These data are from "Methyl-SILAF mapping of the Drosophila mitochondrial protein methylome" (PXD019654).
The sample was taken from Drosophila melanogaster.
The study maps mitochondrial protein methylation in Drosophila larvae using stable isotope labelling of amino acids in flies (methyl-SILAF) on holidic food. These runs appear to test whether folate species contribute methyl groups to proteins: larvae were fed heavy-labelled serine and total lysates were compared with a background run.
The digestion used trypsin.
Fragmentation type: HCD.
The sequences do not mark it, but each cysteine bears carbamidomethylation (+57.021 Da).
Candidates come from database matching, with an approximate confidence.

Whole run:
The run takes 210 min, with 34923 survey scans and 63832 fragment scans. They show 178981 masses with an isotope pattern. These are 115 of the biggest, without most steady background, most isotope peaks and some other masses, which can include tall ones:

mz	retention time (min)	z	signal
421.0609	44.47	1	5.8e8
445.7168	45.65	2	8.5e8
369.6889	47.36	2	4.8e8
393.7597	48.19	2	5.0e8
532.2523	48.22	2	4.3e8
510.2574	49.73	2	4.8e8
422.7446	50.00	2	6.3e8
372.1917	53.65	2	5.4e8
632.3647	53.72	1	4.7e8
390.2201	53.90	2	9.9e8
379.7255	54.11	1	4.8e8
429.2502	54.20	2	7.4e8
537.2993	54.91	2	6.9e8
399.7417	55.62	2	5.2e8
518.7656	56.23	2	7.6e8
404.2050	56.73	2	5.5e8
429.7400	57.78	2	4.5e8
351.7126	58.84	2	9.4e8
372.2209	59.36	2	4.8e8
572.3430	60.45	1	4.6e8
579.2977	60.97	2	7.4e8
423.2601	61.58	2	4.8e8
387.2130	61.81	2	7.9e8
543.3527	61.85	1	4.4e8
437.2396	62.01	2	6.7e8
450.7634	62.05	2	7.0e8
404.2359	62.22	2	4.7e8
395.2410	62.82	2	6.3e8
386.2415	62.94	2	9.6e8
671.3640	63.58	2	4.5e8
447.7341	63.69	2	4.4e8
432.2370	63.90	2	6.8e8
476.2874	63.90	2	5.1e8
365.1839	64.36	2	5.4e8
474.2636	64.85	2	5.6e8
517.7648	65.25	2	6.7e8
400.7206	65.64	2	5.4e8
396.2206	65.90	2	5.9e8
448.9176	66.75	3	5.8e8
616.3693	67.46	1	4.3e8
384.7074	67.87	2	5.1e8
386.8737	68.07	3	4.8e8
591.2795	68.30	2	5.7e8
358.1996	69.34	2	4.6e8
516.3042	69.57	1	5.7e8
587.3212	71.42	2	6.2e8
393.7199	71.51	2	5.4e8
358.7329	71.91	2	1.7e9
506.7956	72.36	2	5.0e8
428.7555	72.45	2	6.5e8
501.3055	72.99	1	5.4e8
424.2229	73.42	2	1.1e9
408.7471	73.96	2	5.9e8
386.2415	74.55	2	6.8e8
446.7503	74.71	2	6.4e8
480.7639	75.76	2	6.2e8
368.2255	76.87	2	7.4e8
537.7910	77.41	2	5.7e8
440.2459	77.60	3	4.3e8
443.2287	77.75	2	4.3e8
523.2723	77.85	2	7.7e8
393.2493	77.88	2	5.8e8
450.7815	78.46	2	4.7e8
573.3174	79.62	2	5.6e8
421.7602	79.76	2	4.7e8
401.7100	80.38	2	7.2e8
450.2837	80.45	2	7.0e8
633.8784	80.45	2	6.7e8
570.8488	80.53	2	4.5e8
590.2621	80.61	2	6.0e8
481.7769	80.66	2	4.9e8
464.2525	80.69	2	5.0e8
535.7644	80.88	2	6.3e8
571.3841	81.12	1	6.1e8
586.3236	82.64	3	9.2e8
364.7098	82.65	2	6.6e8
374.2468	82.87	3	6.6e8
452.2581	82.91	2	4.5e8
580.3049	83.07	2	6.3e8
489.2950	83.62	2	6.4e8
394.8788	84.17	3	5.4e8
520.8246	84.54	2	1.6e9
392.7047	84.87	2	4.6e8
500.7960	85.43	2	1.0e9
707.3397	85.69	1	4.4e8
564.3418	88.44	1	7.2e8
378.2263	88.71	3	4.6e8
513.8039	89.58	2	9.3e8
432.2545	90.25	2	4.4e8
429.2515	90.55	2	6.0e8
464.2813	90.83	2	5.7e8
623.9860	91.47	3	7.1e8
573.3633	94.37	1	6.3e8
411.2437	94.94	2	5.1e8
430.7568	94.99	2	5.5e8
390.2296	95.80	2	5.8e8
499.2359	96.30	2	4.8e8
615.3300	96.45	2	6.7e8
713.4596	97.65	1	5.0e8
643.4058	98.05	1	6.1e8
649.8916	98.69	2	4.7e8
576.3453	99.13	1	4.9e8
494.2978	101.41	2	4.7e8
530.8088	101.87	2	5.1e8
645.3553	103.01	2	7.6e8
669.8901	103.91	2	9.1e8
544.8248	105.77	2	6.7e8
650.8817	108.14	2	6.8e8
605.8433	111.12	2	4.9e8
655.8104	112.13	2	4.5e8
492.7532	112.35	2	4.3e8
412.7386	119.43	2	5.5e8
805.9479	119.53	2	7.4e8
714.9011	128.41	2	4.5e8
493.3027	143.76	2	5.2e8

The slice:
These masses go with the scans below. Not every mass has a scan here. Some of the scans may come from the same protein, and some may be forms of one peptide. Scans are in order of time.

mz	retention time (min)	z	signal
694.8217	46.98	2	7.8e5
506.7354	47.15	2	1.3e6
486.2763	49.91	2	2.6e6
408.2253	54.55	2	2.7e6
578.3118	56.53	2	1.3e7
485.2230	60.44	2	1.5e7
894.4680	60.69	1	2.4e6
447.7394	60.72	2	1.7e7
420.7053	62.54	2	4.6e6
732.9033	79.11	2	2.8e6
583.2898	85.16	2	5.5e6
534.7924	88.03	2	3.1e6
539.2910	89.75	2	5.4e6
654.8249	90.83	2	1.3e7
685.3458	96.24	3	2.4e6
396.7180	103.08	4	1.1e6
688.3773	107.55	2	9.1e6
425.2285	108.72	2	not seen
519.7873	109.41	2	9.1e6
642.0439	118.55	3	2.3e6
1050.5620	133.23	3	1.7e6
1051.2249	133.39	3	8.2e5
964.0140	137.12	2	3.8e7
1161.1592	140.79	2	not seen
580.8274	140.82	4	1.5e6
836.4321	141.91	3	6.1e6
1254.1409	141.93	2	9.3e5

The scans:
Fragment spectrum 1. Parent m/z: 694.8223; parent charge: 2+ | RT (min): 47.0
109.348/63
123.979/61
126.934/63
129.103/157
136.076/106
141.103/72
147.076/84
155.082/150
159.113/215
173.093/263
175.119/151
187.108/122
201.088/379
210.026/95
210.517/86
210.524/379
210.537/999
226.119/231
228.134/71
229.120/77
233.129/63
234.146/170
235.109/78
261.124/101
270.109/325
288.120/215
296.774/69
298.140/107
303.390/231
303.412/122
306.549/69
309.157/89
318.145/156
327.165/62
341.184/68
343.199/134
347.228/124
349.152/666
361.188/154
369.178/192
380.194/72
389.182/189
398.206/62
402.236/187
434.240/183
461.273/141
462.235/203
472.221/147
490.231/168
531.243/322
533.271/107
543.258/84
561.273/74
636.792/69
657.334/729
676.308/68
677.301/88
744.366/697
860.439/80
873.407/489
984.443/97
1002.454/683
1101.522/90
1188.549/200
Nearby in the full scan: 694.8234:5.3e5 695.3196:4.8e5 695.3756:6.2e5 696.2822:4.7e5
Identified fragments:
657.334,y5+
744.366,y6+
1002.454,y8+
873.407,y7+
201.088,b2+
270.109,b3-H2O+
173.093,a2+
288.120,b3+
1188.549,y10+
369.178,b4-H2O+
175.119,y1+
984.443,y8-H2O+
1101.522,y9+
543.258,y4-NH3+
Ranking:
- AESVEESPEQQR | 0.99

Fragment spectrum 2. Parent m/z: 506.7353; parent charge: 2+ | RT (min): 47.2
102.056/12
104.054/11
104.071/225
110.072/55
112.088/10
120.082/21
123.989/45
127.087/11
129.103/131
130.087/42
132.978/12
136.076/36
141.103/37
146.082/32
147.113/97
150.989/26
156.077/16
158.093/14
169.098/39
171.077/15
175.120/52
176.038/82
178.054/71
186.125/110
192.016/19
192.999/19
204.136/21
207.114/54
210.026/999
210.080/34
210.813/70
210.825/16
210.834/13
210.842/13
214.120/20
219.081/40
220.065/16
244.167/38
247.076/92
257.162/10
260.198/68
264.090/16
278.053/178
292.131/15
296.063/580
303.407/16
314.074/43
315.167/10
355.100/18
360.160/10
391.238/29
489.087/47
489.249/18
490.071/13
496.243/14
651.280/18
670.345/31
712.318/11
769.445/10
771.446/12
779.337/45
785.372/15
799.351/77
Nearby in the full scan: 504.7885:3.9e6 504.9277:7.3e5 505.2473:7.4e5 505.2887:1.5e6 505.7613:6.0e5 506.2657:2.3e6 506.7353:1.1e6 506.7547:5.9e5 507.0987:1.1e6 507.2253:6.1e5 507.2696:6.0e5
Identified fragments:
129.103,y1-H2O+
186.125,a2+
147.113,y1+
799.351,y7+
130.087,y1-NH3+
136.076,Imm-Y
204.136,y2+
214.120,b2+
496.243,y4+
102.056,Imm-E
712.318,y6+
315.167,y3-H2O+
Ranking:
- NVSTDYEGK | 0.80

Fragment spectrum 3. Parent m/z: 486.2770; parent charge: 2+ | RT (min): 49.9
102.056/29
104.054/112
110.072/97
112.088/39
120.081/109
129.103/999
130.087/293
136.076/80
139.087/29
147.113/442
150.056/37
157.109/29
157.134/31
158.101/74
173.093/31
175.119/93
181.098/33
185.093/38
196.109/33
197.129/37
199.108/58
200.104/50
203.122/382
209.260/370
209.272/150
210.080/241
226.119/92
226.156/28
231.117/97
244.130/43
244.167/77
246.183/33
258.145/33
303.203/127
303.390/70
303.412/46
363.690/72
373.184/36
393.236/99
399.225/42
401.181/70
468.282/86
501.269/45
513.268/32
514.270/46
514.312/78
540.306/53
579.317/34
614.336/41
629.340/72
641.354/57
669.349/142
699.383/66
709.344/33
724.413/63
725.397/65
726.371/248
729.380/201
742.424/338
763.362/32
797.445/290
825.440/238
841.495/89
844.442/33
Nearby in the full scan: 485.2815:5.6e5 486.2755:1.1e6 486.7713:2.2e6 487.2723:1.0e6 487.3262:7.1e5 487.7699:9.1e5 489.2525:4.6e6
Identified fragments:
129.103,y1-H2O+
147.113,y1+
130.087,y1-NH3+
797.445,a7+
726.371,b6+
825.440,b7+
669.349,b5+
303.203,y3+
120.081,Imm-F
393.236,b3+
110.072,Imm-H
363.690,b6++
641.354,a5+
540.306,b4+
112.088,Imm-R-NH3
579.317,y5+
246.183,y2+
709.344,b6-NH3+
102.056,Imm-E
Ranking:
- RVHFEGVK | 0.99
Another precursor seems to contribute: MVLDRNPK/2 at m/z 486.77, with b2+ 231.117, y2+ 244.167, y4+ 514.312, y5+ 629.340, y6+ 742.424, y7+ 841.495

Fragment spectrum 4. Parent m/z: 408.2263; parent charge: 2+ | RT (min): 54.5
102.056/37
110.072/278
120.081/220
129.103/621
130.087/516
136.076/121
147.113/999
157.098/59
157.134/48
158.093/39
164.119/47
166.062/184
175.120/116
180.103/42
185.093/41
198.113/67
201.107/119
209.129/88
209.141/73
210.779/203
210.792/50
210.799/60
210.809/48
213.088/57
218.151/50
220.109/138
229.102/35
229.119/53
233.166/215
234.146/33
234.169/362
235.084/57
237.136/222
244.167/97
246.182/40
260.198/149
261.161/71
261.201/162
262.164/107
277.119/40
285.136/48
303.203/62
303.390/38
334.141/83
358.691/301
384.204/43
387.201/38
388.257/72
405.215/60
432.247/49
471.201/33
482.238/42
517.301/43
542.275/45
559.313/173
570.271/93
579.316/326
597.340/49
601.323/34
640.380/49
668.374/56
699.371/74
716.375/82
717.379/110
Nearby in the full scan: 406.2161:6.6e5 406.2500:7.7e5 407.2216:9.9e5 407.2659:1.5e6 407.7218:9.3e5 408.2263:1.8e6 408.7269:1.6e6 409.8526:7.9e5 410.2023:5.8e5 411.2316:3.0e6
Against scan 3, the neutral mass is about 156.10 Da lighter. Recurring here: that scan's y1+, y2+, y3+ and y5+. Shifted by that mass: that scan's b3+ to 237.136 (b2+ here), b4+ to 384.204 (b3+ here), b6+ to 570.271 (b5+ here).
Identified fragments:
147.113,y1+
129.103,y1-H2O+
130.087,y1-NH3+
579.316,y5+
358.691,y6++
110.072,Imm-H
237.136,b2+
120.081,Imm-F
570.271,b5+
334.141,FEG internal
716.375,y6+
209.141,a2+
303.203,y3+
157.098,GV internal
432.247,y4+
285.136,HF internal
542.275,a5+
384.204,b3+
246.182,y2+
277.119,FE internal
102.056,Imm-E
471.201,HFEG internal
Ranking:
- VHFEGVK | 0.99

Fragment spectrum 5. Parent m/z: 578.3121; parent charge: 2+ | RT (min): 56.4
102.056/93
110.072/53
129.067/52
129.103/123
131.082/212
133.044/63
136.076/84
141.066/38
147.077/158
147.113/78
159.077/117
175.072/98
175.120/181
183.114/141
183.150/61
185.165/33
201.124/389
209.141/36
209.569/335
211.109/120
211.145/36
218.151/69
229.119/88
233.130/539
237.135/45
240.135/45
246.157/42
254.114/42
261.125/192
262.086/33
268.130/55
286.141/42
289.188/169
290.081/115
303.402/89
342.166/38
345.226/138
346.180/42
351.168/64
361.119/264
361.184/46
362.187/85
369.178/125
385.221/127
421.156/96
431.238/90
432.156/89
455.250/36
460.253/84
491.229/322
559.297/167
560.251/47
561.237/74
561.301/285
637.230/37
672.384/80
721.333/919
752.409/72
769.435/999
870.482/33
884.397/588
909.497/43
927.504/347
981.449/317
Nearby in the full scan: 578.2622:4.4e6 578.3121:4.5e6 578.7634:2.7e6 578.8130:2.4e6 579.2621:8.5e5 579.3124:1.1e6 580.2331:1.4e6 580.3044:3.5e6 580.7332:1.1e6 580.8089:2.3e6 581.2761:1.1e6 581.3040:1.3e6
Identified fragments:
769.435,y6+
201.124,a2+
927.504,y8+
175.120,y1+
559.297,y4+
385.221,y6++
369.178,b4-H2O+
211.109,b2-H2O+
102.056,a1+
431.238,y3+
229.119,b2+
672.384,y5+
752.409,y6-NH3+
268.130,b3-H2O+
909.497,y8-H2O+
286.141,b3+
455.250,y8-H2O++
870.482,y7+
Ranking:
- EVGTPLQQQR | 0.99
Another precursor seems to contribute: SSPYCTDVAR/2 at m/z 578.26, with b2+ 175.072, y2+ 246.157, y3+ 345.226, y4+ 460.253, y5+ 561.301, y6+ 721.333, y7+ 884.397, y8+ 981.449

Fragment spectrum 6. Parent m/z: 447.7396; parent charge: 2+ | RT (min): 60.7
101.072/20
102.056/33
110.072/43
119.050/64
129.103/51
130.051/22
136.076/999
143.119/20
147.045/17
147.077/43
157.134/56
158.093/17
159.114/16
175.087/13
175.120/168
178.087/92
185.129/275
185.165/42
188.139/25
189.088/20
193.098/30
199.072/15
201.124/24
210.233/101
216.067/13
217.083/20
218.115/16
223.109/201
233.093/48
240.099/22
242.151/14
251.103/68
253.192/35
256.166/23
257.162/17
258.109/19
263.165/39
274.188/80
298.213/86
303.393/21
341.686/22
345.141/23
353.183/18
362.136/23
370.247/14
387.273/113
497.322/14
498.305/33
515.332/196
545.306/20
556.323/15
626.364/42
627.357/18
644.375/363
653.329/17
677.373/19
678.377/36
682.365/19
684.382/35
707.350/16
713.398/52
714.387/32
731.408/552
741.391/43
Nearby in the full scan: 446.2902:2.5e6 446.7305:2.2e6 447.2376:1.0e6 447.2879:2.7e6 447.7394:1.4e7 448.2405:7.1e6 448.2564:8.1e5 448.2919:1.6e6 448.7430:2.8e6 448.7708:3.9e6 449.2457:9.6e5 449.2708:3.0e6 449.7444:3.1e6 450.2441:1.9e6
Identified fragments:
136.076,Imm-Y
731.408,y6+
644.375,y5+
223.109,a2+
515.332,y4+
175.120,y1+
387.273,y3+
274.188,y2+
251.103,b2+
713.398,y6-H2O+
233.093,b2-H2O+
626.364,y5-H2O+
498.305,y4-NH3+
102.056,Imm-E
714.387,y6-NH3+
345.141,SEQ internal
362.136,b3-H2O+
240.099,EQ-H2O internal
189.088,SE-CO internal
101.072,Imm-Q
217.083,SE internal
258.109,EQ internal
257.162,y2-NH3+
158.093,y1-NH3+
199.072,SE-H2O internal
497.322,y4-H2O+
370.247,y3-NH3+
242.151,QL internal
Ranking:
- YSEQLVR | 0.99

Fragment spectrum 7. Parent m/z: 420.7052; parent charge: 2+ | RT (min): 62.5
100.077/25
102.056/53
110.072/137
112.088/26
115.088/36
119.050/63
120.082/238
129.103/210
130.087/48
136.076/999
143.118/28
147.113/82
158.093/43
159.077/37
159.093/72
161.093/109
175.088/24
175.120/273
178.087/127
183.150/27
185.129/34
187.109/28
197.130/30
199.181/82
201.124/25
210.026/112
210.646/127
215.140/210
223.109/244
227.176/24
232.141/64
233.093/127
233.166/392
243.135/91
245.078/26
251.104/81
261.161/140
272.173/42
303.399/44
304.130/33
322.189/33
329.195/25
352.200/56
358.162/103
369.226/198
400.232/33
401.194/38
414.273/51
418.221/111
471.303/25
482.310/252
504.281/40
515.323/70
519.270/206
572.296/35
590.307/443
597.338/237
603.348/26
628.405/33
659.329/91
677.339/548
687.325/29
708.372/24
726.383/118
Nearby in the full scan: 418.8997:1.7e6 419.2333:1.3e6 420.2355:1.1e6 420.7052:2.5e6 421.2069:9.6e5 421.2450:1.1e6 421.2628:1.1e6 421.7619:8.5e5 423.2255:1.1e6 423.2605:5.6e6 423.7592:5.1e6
Identified fragments:
136.076,Imm-Y
677.339,y6+
590.307,y5+
175.120,y1+
223.109,a2+
519.270,y4+
233.093,b2-H2O+
418.221,y3+
659.329,y6-H2O+
251.104,b2+
159.093,Imm-W
232.141,y2+
158.093,y1-NH3+
401.194,y3-NH3+
159.077,SA internal
572.296,y5-H2O+
304.130,b3-H2O+
112.088,Imm-R-NH3
Ranking:
- YSATWGR | 0.99

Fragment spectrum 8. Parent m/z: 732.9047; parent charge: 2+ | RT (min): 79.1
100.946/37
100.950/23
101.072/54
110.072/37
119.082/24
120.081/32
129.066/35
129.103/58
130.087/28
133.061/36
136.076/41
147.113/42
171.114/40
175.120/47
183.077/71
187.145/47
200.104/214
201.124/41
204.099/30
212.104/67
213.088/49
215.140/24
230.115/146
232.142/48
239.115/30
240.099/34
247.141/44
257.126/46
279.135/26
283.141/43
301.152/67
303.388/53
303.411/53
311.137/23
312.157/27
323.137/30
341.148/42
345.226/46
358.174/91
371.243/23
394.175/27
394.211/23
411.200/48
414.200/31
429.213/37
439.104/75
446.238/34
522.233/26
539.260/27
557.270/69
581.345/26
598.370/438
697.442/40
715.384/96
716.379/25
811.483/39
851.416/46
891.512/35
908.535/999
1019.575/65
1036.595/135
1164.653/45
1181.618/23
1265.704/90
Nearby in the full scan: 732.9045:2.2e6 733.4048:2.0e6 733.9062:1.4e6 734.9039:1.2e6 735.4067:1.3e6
Identified fragments:
908.535,y9+
598.370,y6+
200.104,b2+
230.115,QT internal
1036.595,y10+
358.174,QTQ internal
1265.704,y12+
183.077,b2-NH3+
557.270,b5+
212.104,PN internal
301.152,b3+
1019.575,y10-NH3+
101.072,Imm-Q
232.142,y2+
411.200,b4-H2O+
175.120,y1+
345.226,y3+
257.126,QQ internal
1164.653,y11+
283.141,b3-H2O+
697.442,y7+
171.114,LG internal
811.483,y8+
429.213,b4+
891.512,y9-NH3+
539.260,b5-H2O+
581.345,y6-NH3+
Ranking:
- AQTQQPNVPGVLGR | 0.99

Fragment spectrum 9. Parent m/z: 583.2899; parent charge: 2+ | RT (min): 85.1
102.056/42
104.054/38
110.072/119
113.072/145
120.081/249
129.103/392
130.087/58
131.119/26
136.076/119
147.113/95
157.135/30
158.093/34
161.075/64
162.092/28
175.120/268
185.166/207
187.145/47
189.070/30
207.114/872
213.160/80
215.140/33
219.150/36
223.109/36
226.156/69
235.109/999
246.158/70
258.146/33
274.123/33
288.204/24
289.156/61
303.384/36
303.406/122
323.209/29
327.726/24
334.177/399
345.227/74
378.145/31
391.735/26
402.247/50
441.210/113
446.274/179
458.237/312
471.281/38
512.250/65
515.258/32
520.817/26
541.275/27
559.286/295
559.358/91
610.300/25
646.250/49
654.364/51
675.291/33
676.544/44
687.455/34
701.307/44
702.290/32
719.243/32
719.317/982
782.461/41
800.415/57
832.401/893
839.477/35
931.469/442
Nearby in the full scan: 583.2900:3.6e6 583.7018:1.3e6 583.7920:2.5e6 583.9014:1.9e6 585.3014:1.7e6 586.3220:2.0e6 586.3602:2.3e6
Identified fragments:
235.109,b2+
719.317,y6+
832.401,y7+
207.114,a2+
931.469,y8+
334.177,b3+
458.237,y4+
559.286,y5+
175.120,y1+
120.081,Imm-F
185.166,VI-CO internal
441.210,y4-NH3+
213.160,VI internal
701.307,y6-H2O+
102.056,Imm-E
158.093,y1-NH3+
274.123,IC internal
702.290,y6-NH3+
541.275,y5-H2O+
Ranking:
- SFVICTPGER | 0.99

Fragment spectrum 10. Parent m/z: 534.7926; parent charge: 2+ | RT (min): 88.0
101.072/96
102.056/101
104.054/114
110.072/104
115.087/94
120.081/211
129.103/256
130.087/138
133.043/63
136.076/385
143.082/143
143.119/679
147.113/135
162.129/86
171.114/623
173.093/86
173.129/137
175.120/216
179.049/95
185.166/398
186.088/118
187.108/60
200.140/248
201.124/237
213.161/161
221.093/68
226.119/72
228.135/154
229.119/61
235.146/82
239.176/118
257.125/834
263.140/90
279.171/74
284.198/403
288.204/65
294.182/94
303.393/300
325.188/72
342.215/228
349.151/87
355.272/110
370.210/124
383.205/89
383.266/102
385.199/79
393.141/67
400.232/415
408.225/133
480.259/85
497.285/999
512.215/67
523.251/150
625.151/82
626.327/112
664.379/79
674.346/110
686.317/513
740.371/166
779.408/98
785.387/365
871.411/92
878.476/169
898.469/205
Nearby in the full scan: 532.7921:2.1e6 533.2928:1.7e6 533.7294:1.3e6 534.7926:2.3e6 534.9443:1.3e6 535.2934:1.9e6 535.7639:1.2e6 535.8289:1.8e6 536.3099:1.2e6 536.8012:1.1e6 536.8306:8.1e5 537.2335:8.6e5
Identified fragments:
143.119,a2+
171.114,b2+
686.317,y5+
284.198,b3+
136.076,Imm-Y
785.387,y6+
129.103,y1-H2O+
120.081,Imm-F
898.469,y7+
523.251,y4+
130.087,y1-NH3+
147.113,y1+
408.225,y3+
355.272,a4+
383.266,b4+
294.182,y2+
393.141,YDN internal
Ranking:
- AVIVYDNFK | 0.99

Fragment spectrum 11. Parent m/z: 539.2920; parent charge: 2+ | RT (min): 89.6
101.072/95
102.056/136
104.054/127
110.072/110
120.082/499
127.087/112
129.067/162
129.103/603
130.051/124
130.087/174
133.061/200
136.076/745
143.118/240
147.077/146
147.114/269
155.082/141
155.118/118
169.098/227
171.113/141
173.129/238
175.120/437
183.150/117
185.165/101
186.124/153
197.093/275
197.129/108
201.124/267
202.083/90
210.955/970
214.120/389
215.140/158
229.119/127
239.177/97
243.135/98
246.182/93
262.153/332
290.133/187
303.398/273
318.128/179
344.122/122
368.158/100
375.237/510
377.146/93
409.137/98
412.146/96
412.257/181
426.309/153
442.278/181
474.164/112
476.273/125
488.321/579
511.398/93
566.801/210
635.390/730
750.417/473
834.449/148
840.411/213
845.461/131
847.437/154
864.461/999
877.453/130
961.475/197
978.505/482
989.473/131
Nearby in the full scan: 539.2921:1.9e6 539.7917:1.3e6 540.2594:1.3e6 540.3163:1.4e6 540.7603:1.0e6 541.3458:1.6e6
Identified fragments:
864.461,y7+
635.390,y5+
488.321,y4+
375.237,y3+
120.082,Imm-F
978.505,y8+
750.417,y6+
175.120,y1+
214.120,b2+
262.153,y2+
197.093,b2-NH3+
201.124,LS internal
173.129,LS-CO internal
961.475,y8-NH3+
847.437,y7-NH3+
186.124,a2+
344.122,NND internal
377.146,NDF internal
Ranking:
- VNNDFLLSR | 0.99

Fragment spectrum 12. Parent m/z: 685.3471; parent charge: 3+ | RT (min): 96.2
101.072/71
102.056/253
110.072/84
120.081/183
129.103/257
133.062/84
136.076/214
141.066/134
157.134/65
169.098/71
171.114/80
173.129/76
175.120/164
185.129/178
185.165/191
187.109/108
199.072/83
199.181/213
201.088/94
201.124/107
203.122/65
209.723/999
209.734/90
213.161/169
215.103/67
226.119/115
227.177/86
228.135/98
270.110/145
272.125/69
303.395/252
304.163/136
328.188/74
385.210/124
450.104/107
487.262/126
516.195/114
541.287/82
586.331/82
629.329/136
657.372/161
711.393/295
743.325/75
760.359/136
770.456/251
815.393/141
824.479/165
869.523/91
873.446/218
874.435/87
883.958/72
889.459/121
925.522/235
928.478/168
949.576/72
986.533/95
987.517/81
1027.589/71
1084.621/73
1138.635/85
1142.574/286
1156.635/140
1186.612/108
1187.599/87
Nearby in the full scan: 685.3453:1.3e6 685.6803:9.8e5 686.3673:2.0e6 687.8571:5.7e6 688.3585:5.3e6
Identified fragments:
711.393,y6+
102.056,Imm-E
925.522,y8+
824.479,y7+
175.120,y1+
270.110,b3-H2O+
141.066,b2-H2O+
1138.635,y10+
110.072,Imm-H
541.287,y4+
883.958,y16++
101.072,Imm-Q
Ranking:
- ASEPDSTDINVTLGLQTHR | 0.90

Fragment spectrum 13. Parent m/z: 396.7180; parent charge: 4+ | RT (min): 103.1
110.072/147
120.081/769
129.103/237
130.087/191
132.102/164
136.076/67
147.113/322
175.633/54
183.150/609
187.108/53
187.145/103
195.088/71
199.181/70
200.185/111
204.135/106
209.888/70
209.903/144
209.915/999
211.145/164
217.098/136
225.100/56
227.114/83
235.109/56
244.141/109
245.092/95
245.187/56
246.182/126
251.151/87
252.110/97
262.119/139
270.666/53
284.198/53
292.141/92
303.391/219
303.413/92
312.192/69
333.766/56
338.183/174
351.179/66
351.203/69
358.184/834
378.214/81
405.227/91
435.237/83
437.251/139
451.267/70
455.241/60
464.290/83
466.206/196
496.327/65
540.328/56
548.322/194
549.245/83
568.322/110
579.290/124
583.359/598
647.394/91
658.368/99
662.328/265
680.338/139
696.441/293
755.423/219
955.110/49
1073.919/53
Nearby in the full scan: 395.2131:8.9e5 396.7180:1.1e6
Identified fragments:
358.184,b3+
120.081,Imm-F
147.113,y1+
129.103,y1-H2O+
755.423,y7+
130.087,y1-NH3+
110.072,Imm-H
568.322,b5+
244.141,b2+
204.135,y2+
658.368,y6+
292.141,PGH internal
405.227,PGHI internal
435.237,y8++
227.114,b2-NH3+
464.290,y4+
378.214,y7++
351.203,y3+
455.241,b4+
540.328,a5+
187.108,y2-NH3+
Ranking:
- SRNPLFNPGHIFGK | 0.99

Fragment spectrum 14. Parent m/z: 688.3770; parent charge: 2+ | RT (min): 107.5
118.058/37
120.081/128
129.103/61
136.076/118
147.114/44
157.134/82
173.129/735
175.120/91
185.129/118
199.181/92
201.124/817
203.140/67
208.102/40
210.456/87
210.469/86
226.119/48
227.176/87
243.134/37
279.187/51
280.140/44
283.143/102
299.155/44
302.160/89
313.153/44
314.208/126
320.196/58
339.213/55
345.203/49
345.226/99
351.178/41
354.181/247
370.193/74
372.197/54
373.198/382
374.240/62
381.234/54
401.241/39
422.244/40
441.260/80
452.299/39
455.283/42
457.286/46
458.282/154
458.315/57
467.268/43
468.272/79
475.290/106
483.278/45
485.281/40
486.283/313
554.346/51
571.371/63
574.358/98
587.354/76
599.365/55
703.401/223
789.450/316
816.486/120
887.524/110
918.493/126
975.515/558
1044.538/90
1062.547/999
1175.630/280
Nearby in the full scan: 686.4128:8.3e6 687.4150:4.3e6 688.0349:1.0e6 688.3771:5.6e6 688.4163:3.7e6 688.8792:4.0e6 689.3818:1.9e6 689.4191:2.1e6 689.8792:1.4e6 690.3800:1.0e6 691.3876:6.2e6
Identified fragments:
1062.547,y10+
201.124,b2+
173.129,a2+
975.515,y9+
789.450,y7+
1175.630,y11+
918.493,y8+
314.208,b3+
345.226,y3+
199.181,LL-CO internal
175.120,y1+
1044.538,y10-H2O+
227.176,LL internal
587.354,y5+
458.315,y4+
401.241,b4+
243.134,EL internal
Ranking:
- SLLSGETTELGLR | 0.99

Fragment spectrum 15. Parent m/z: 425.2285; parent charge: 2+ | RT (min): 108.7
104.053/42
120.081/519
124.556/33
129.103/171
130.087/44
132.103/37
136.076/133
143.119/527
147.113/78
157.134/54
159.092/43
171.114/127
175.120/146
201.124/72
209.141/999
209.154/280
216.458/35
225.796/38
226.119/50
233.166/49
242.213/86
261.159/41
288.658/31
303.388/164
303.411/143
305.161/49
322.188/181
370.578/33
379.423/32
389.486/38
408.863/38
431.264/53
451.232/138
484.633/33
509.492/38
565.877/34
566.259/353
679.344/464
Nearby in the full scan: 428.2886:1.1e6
Identified fragments:
143.119,a2+
120.081,Imm-F
679.344,y5+
566.259,y4+
322.188,y2+
175.120,y1+
451.232,y3+
171.114,b2+
305.161,y2-NH3+
Ranking:
- GLLDEFR | 0.99

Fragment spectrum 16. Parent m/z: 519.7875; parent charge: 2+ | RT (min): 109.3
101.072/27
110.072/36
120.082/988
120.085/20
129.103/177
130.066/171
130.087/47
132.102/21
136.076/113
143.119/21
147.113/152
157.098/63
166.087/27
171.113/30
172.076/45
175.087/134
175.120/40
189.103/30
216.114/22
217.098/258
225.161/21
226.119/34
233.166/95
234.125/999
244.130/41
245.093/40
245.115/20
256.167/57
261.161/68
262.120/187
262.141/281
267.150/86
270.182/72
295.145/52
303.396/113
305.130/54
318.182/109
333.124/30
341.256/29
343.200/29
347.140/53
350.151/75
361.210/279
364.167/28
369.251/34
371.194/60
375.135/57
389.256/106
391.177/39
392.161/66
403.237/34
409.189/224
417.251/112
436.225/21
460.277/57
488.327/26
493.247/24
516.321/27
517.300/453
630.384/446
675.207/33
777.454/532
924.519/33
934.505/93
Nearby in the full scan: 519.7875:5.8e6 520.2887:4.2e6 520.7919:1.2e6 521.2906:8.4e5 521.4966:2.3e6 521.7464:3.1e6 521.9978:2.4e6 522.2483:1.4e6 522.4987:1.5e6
Identified fragments:
234.125,a2+
120.082,Imm-F
777.454,y7+
517.300,y5+
630.384,y6+
262.141,y2+
361.210,y3+
409.189,b3+
262.120,b2+
129.103,y1-H2O+
147.113,y1+
417.251,FIGV internal
318.182,FIG internal
233.166,FI-CO internal
267.150,FF-CO internal
270.182,IGV internal
261.161,FI internal
392.161,b3-NH3+
157.098,GV internal
371.194,GVVD internal
256.167,GVV internal
460.277,y4+
295.145,FF internal
130.087,y1-NH3+
244.130,y2-H2O+
245.093,b2-NH3+
391.177,b3-H2O+
369.251,IGVV internal
924.519,y8+
171.113,IG internal
343.200,y3-H2O+
143.119,IG-CO internal
245.115,y2-NH3+
Ranking:
- NFFIGVVDK | 0.99

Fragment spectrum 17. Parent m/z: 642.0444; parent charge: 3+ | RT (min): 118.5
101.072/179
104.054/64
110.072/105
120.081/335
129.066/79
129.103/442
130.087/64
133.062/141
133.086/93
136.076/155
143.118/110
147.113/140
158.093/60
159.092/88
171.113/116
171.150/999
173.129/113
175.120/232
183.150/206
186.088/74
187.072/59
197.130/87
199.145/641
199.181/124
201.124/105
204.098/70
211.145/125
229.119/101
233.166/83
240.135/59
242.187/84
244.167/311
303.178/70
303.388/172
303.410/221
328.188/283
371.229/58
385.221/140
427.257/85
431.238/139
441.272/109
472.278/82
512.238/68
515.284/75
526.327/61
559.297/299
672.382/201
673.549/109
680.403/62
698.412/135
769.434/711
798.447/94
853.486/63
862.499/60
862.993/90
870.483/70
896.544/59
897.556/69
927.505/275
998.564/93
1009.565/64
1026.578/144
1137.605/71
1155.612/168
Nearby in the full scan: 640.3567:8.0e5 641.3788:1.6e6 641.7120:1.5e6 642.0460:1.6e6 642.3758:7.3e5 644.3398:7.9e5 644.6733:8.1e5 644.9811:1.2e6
Identified fragments:
171.150,a2+
769.434,y6+
199.145,b2+
559.297,y4+
328.188,VDL internal
927.505,y8+
175.120,y1+
183.150,PL-CO internal
672.382,y5+
101.072,Imm-Q
1155.612,y10+
1026.578,y9+
385.221,y6++
431.238,y3+
211.145,PL internal
441.272,VDLL internal
201.124,DL-CO internal
229.119,DL internal
427.257,VVDL internal
242.187,LK internal
1137.605,y10-H2O+
870.483,y7+
303.178,y2+
897.556,b8+ 13C
853.486,y15-H2O++
526.327,b5+
862.499,y15++
158.093,y1-NH3+
896.544,b8+
371.229,LKE internal
Ranking:
- VVVDLLKEVGTPLQQQR via the M+2 peak | 0.99

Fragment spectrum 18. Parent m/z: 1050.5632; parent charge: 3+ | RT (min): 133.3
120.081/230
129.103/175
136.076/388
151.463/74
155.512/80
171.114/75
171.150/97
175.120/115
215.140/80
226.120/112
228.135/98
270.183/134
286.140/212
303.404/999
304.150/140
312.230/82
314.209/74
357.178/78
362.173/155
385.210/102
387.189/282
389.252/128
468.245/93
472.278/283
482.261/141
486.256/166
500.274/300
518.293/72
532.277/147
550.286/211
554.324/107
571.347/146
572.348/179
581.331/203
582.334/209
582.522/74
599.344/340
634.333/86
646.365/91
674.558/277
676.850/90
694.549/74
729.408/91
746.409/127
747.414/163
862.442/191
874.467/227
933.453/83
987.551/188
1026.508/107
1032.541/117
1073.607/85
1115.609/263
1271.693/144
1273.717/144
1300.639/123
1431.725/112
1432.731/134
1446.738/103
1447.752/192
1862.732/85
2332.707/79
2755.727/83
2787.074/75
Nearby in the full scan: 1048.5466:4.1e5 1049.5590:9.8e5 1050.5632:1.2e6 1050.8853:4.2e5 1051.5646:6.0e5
Identified fragments:
136.076,Imm-Y
1115.609,y9+
874.467,y7+
582.334,b5-NH3+ 13C
581.331,b5-NH3+
987.551,y8+
747.414,y6+ 13C
1273.717,b11+
1271.693,y11+
1432.731,y12+ 13C
389.252,y3+
746.409,y6+
175.120,y1+
1431.725,y12+
1073.607,b9+
357.178,LNE internal
518.293,y4+
Ranking:
- KLLNELAQYTVNTTQCGVQLQDLELTR via the M+1 peak | 0.85
- KLLNELAQYTVN[Deamidated]TTQCGVQLQDLELTR | 0.05

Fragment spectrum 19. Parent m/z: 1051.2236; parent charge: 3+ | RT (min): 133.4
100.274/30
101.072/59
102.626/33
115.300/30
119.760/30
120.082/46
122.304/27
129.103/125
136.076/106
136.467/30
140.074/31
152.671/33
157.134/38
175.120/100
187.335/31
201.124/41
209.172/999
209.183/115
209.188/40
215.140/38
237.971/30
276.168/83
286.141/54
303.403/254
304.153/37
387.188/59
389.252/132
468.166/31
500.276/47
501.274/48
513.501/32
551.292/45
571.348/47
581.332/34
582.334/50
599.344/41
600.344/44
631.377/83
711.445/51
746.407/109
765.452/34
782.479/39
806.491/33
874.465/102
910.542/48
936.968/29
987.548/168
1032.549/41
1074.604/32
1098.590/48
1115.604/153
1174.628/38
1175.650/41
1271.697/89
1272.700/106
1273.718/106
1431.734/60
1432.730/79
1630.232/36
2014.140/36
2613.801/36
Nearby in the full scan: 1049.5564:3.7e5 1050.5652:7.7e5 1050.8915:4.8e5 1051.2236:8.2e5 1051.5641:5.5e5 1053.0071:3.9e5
Identified fragments:
987.548,y8+
1115.604,y9+
389.252,y3+
746.407,y6+
136.076,Imm-Y
1272.700,y11+ 13C
1273.718,b11+
874.465,y7+
175.120,y1+
1271.697,y11+
276.168,y2+
631.377,y5+
1432.730,y12+ 13C
1431.734,y12+
101.072,Imm-Q
711.445,b6+
582.334,b5-NH3+ 13C
910.542,b8+
501.274,y4-NH3+
1098.590,y9-NH3+
500.276,y4-H2O+
782.479,b7+
765.452,b7-NH3+
581.332,b5-NH3+
Ranking:
- KLLNELAQYTVNTTQCGVQLQDLELTR via the M+3 peak | 0.98

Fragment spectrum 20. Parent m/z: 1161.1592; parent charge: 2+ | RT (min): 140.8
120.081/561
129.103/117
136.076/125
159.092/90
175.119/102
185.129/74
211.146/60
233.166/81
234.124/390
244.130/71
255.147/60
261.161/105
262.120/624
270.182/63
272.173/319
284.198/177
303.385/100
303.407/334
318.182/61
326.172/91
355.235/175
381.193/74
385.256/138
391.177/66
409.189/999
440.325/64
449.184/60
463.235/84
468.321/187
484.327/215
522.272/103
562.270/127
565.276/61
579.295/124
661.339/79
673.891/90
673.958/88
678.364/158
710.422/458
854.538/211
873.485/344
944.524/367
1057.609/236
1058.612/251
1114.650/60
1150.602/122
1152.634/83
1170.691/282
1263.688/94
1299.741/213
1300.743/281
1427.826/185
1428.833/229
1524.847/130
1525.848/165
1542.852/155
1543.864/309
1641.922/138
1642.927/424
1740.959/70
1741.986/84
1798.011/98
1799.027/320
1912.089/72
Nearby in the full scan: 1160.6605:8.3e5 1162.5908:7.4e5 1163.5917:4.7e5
Identified fragments:
409.189,b3+
262.120,b2+
120.081,Imm-F
710.422,y6+
1642.927,y14+ 13C
234.124,a2+
944.524,y8+
873.485,y7+
1799.027,y16+ 13C
272.173,y2+
1543.864,y13+ 13C
1170.691,y10+
1300.743,y11+ 13C
1058.612,y9+ 13C
1057.609,y9+
1428.833,y12+ 13C
484.327,y4+
1299.741,y11+
1427.826,y12+
1525.848,y13-NH3+
678.364,b6+
1542.852,y13+
385.256,y3+
1641.922,y14+
1524.847,y13-H2O+
562.270,b5-NH3+
136.076,Imm-Y
579.295,b5+
261.161,FI internal
522.272,b4+
175.119,y1+
1798.011,y16+
326.172,PEV internal
233.166,FI-CO internal
661.339,b6-NH3+
185.129,LA internal
381.193,a3+
244.130,DK internal
391.177,b3-H2O+
270.182,IGV internal
318.182,FIG internal
255.147,y2-NH3+
211.146,IP internal
Ranking:
- NFFIGVVDKELLAYPEVIPR via the M+2 peak | 0.90

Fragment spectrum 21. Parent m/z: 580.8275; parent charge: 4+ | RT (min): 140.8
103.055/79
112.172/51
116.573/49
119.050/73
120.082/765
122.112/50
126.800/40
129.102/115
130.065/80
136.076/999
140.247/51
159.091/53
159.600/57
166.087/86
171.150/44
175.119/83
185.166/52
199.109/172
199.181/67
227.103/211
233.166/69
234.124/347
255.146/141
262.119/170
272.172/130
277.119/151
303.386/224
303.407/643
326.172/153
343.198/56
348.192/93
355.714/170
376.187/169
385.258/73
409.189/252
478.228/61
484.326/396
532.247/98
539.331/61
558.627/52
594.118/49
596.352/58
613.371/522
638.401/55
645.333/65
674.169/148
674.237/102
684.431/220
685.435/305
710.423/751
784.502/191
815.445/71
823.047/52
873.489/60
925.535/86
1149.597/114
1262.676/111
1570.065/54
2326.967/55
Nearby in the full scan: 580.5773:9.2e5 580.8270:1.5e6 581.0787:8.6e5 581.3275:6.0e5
Identified fragments:
136.076,Imm-Y
120.082,Imm-F
710.423,y6+
613.371,y5+
484.326,y4+
234.124,a2+
409.189,b3+
227.103,PE internal
199.109,PE-CO internal
262.119,b2+
355.714,y6++
326.172,PEV internal
255.146,y2-NH3+
272.172,y2+
1149.597,b10+
1262.676,b11+
348.192,LAY internal
175.119,y1+
385.258,y3+
873.489,y7+
343.198,VDK internal
Ranking:
- NFFIGVVDKELLAYPEVIPR via the M+1 peak | 0.99

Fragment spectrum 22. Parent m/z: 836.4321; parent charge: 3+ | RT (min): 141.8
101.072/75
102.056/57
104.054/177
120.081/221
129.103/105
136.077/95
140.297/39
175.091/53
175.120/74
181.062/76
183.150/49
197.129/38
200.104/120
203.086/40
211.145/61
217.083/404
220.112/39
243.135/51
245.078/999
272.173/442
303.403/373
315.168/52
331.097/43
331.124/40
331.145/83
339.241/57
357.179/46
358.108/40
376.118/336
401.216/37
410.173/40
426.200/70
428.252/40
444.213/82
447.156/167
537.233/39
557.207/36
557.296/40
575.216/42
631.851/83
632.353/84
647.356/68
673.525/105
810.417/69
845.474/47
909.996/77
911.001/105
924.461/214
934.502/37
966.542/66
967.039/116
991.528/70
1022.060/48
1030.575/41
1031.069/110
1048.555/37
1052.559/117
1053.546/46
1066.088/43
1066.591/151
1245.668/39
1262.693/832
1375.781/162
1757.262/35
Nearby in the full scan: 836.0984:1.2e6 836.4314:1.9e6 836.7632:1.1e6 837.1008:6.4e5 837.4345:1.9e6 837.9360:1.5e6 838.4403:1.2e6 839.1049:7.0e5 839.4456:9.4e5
Identified fragments:
245.078,b2+
1262.693,y10+
272.173,y2+
217.083,a2+
376.118,b3+
120.081,Imm-F
924.461,y7+
104.054,Imm-M
447.156,b4+
1375.781,y11+
1066.591,y18++ 13C
200.104,AQ internal
1052.559,y8+
967.039,y16++ 13C
1031.069,y17++ 13C
136.077,Imm-Y
632.353,y10++ 13C
631.851,y10++
331.145,MAQ internal
444.213,LENS internal
909.996,y15++
101.072,Imm-Q
175.120,y1+
810.417,y6+
647.356,y5+
966.542,y16++
211.145,LP internal
339.241,PLK internal
102.056,Imm-E
175.091,MA-CO internal
315.168,NSL internal
243.135,LE internal
183.150,LP-CO internal
1022.060,y17-NH3++
845.474,y14++
357.179,LEN internal
1053.546,b18++
1066.088,y18++
575.216,b5+
1030.575,y17++
428.252,NSLL internal
331.124,ENS internal
358.108,b3-H2O+
203.086,MA internal
1245.668,y10-NH3+
401.216,y3+
557.207,b5-H2O+
Ranking:
- DEMAQLENSLLPLKNYFVEPR via the M+1 peak | 0.99

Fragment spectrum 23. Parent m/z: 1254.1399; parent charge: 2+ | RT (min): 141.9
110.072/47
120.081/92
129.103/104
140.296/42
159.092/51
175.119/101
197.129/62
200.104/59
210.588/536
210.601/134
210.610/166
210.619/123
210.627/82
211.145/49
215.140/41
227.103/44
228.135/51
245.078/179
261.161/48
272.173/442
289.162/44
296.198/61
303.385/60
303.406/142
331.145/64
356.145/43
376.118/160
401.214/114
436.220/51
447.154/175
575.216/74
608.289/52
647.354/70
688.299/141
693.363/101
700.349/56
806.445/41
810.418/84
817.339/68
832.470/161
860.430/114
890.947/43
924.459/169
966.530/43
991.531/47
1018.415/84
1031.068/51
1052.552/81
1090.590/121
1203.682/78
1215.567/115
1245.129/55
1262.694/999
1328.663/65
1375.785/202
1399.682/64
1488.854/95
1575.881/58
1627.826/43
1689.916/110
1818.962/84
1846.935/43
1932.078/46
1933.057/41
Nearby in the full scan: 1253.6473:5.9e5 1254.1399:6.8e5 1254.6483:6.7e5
Identified fragments:
1262.694,y10+
272.173,y2+
1375.785,y11+
245.078,b2+
447.154,b4+
924.459,y7+
376.118,b3+
688.299,b6+
401.214,y3+
1689.916,y14+
175.119,y1+
1488.854,y12+
120.081,Imm-F
810.418,y6+
1018.415,b9+
1818.962,y15+
1052.552,y8+
575.216,b5+
647.354,y5+
817.339,b7+
331.145,MAQ internal
200.104,AQ internal
1575.881,y13+
1245.129,parent-NH3++
211.145,LP internal
1932.078,y16+
227.103,EP internal
966.530,y16++
Ranking:
- DEMAQLENSLLPLKNYFVEPR via the M+1 peak | 0.99

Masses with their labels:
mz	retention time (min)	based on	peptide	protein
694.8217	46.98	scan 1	AESVEESPEQQR	Egm
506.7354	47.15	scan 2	NVSTDYEGK (uncertain)	Egm, if the peptide is right
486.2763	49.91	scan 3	RVHFEGVK	Egm
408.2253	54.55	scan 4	VHFEGVK	Egm
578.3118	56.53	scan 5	EVGTPLQQQR	Egm
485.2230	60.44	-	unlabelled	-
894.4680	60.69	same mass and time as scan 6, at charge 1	YSEQLVR	Egm
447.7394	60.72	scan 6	YSEQLVR	Egm
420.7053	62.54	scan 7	YSATWGR	MIP04578p (C1C5A7)
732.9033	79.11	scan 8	AQTQQPNVPGVLGR	Egm
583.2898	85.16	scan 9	SFVICTPGER	Egm
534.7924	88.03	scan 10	AVIVYDNFK	MIP04578p (C1C5A7)
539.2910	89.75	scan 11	VNNDFLLSR	MIP04578p (C1C5A7)
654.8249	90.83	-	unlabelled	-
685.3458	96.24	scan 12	ASEPDSTDINVTLGLQTHR	Egm
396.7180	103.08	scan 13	SRNPLFNPGHIFGK	Egm
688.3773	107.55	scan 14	SLLSGETTELGLR	Egm
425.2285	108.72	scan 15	GLLDEFR	Egm
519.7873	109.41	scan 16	NFFIGVVDK	Egm
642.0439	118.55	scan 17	VVVDLLKEVGTPLQQQR via the M+2 peak	Egm
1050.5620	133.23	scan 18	KLLNELAQYTVNTTQCGVQLQDLELTR via the M+1 peak	Egm
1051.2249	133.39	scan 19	KLLNELAQYTVNTTQCGVQLQDLELTR via the M+3 peak	Egm
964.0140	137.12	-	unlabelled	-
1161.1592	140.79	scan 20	NFFIGVVDKELLAYPEVIPR via the M+2 peak	Egm
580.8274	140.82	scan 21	NFFIGVVDKELLAYPEVIPR via the M+1 peak	Egm
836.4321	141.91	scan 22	DEMAQLENSLLPLKNYFVEPR via the M+1 peak	Egm
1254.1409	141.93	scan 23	DEMAQLENSLLPLKNYFVEPR via the M+1 peak	Egm

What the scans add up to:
- Scans 1, 3, 4, 5, 6, 8, 9, 12, 13, 14, 15, 16, 17, 18, 19, 20, 21, 22 and 23: 16 peptides of Complex I assembly factor Egm, mitochondrial (Egm, Q5U117). These scans cover residues 50-61, 72-112, 149-184, 231-240, 247-260, 292-299, 315-321, 337-363, 385-391, 425-437 and 475-488 of its 639 residues. Scan 2 may belong here too.
- Scans 7, 10 and 11: 3 peptides of MIP04578p (C1C5A7). These scans cover residues 26-32, 34-42 and 70-78 of its 118 residues.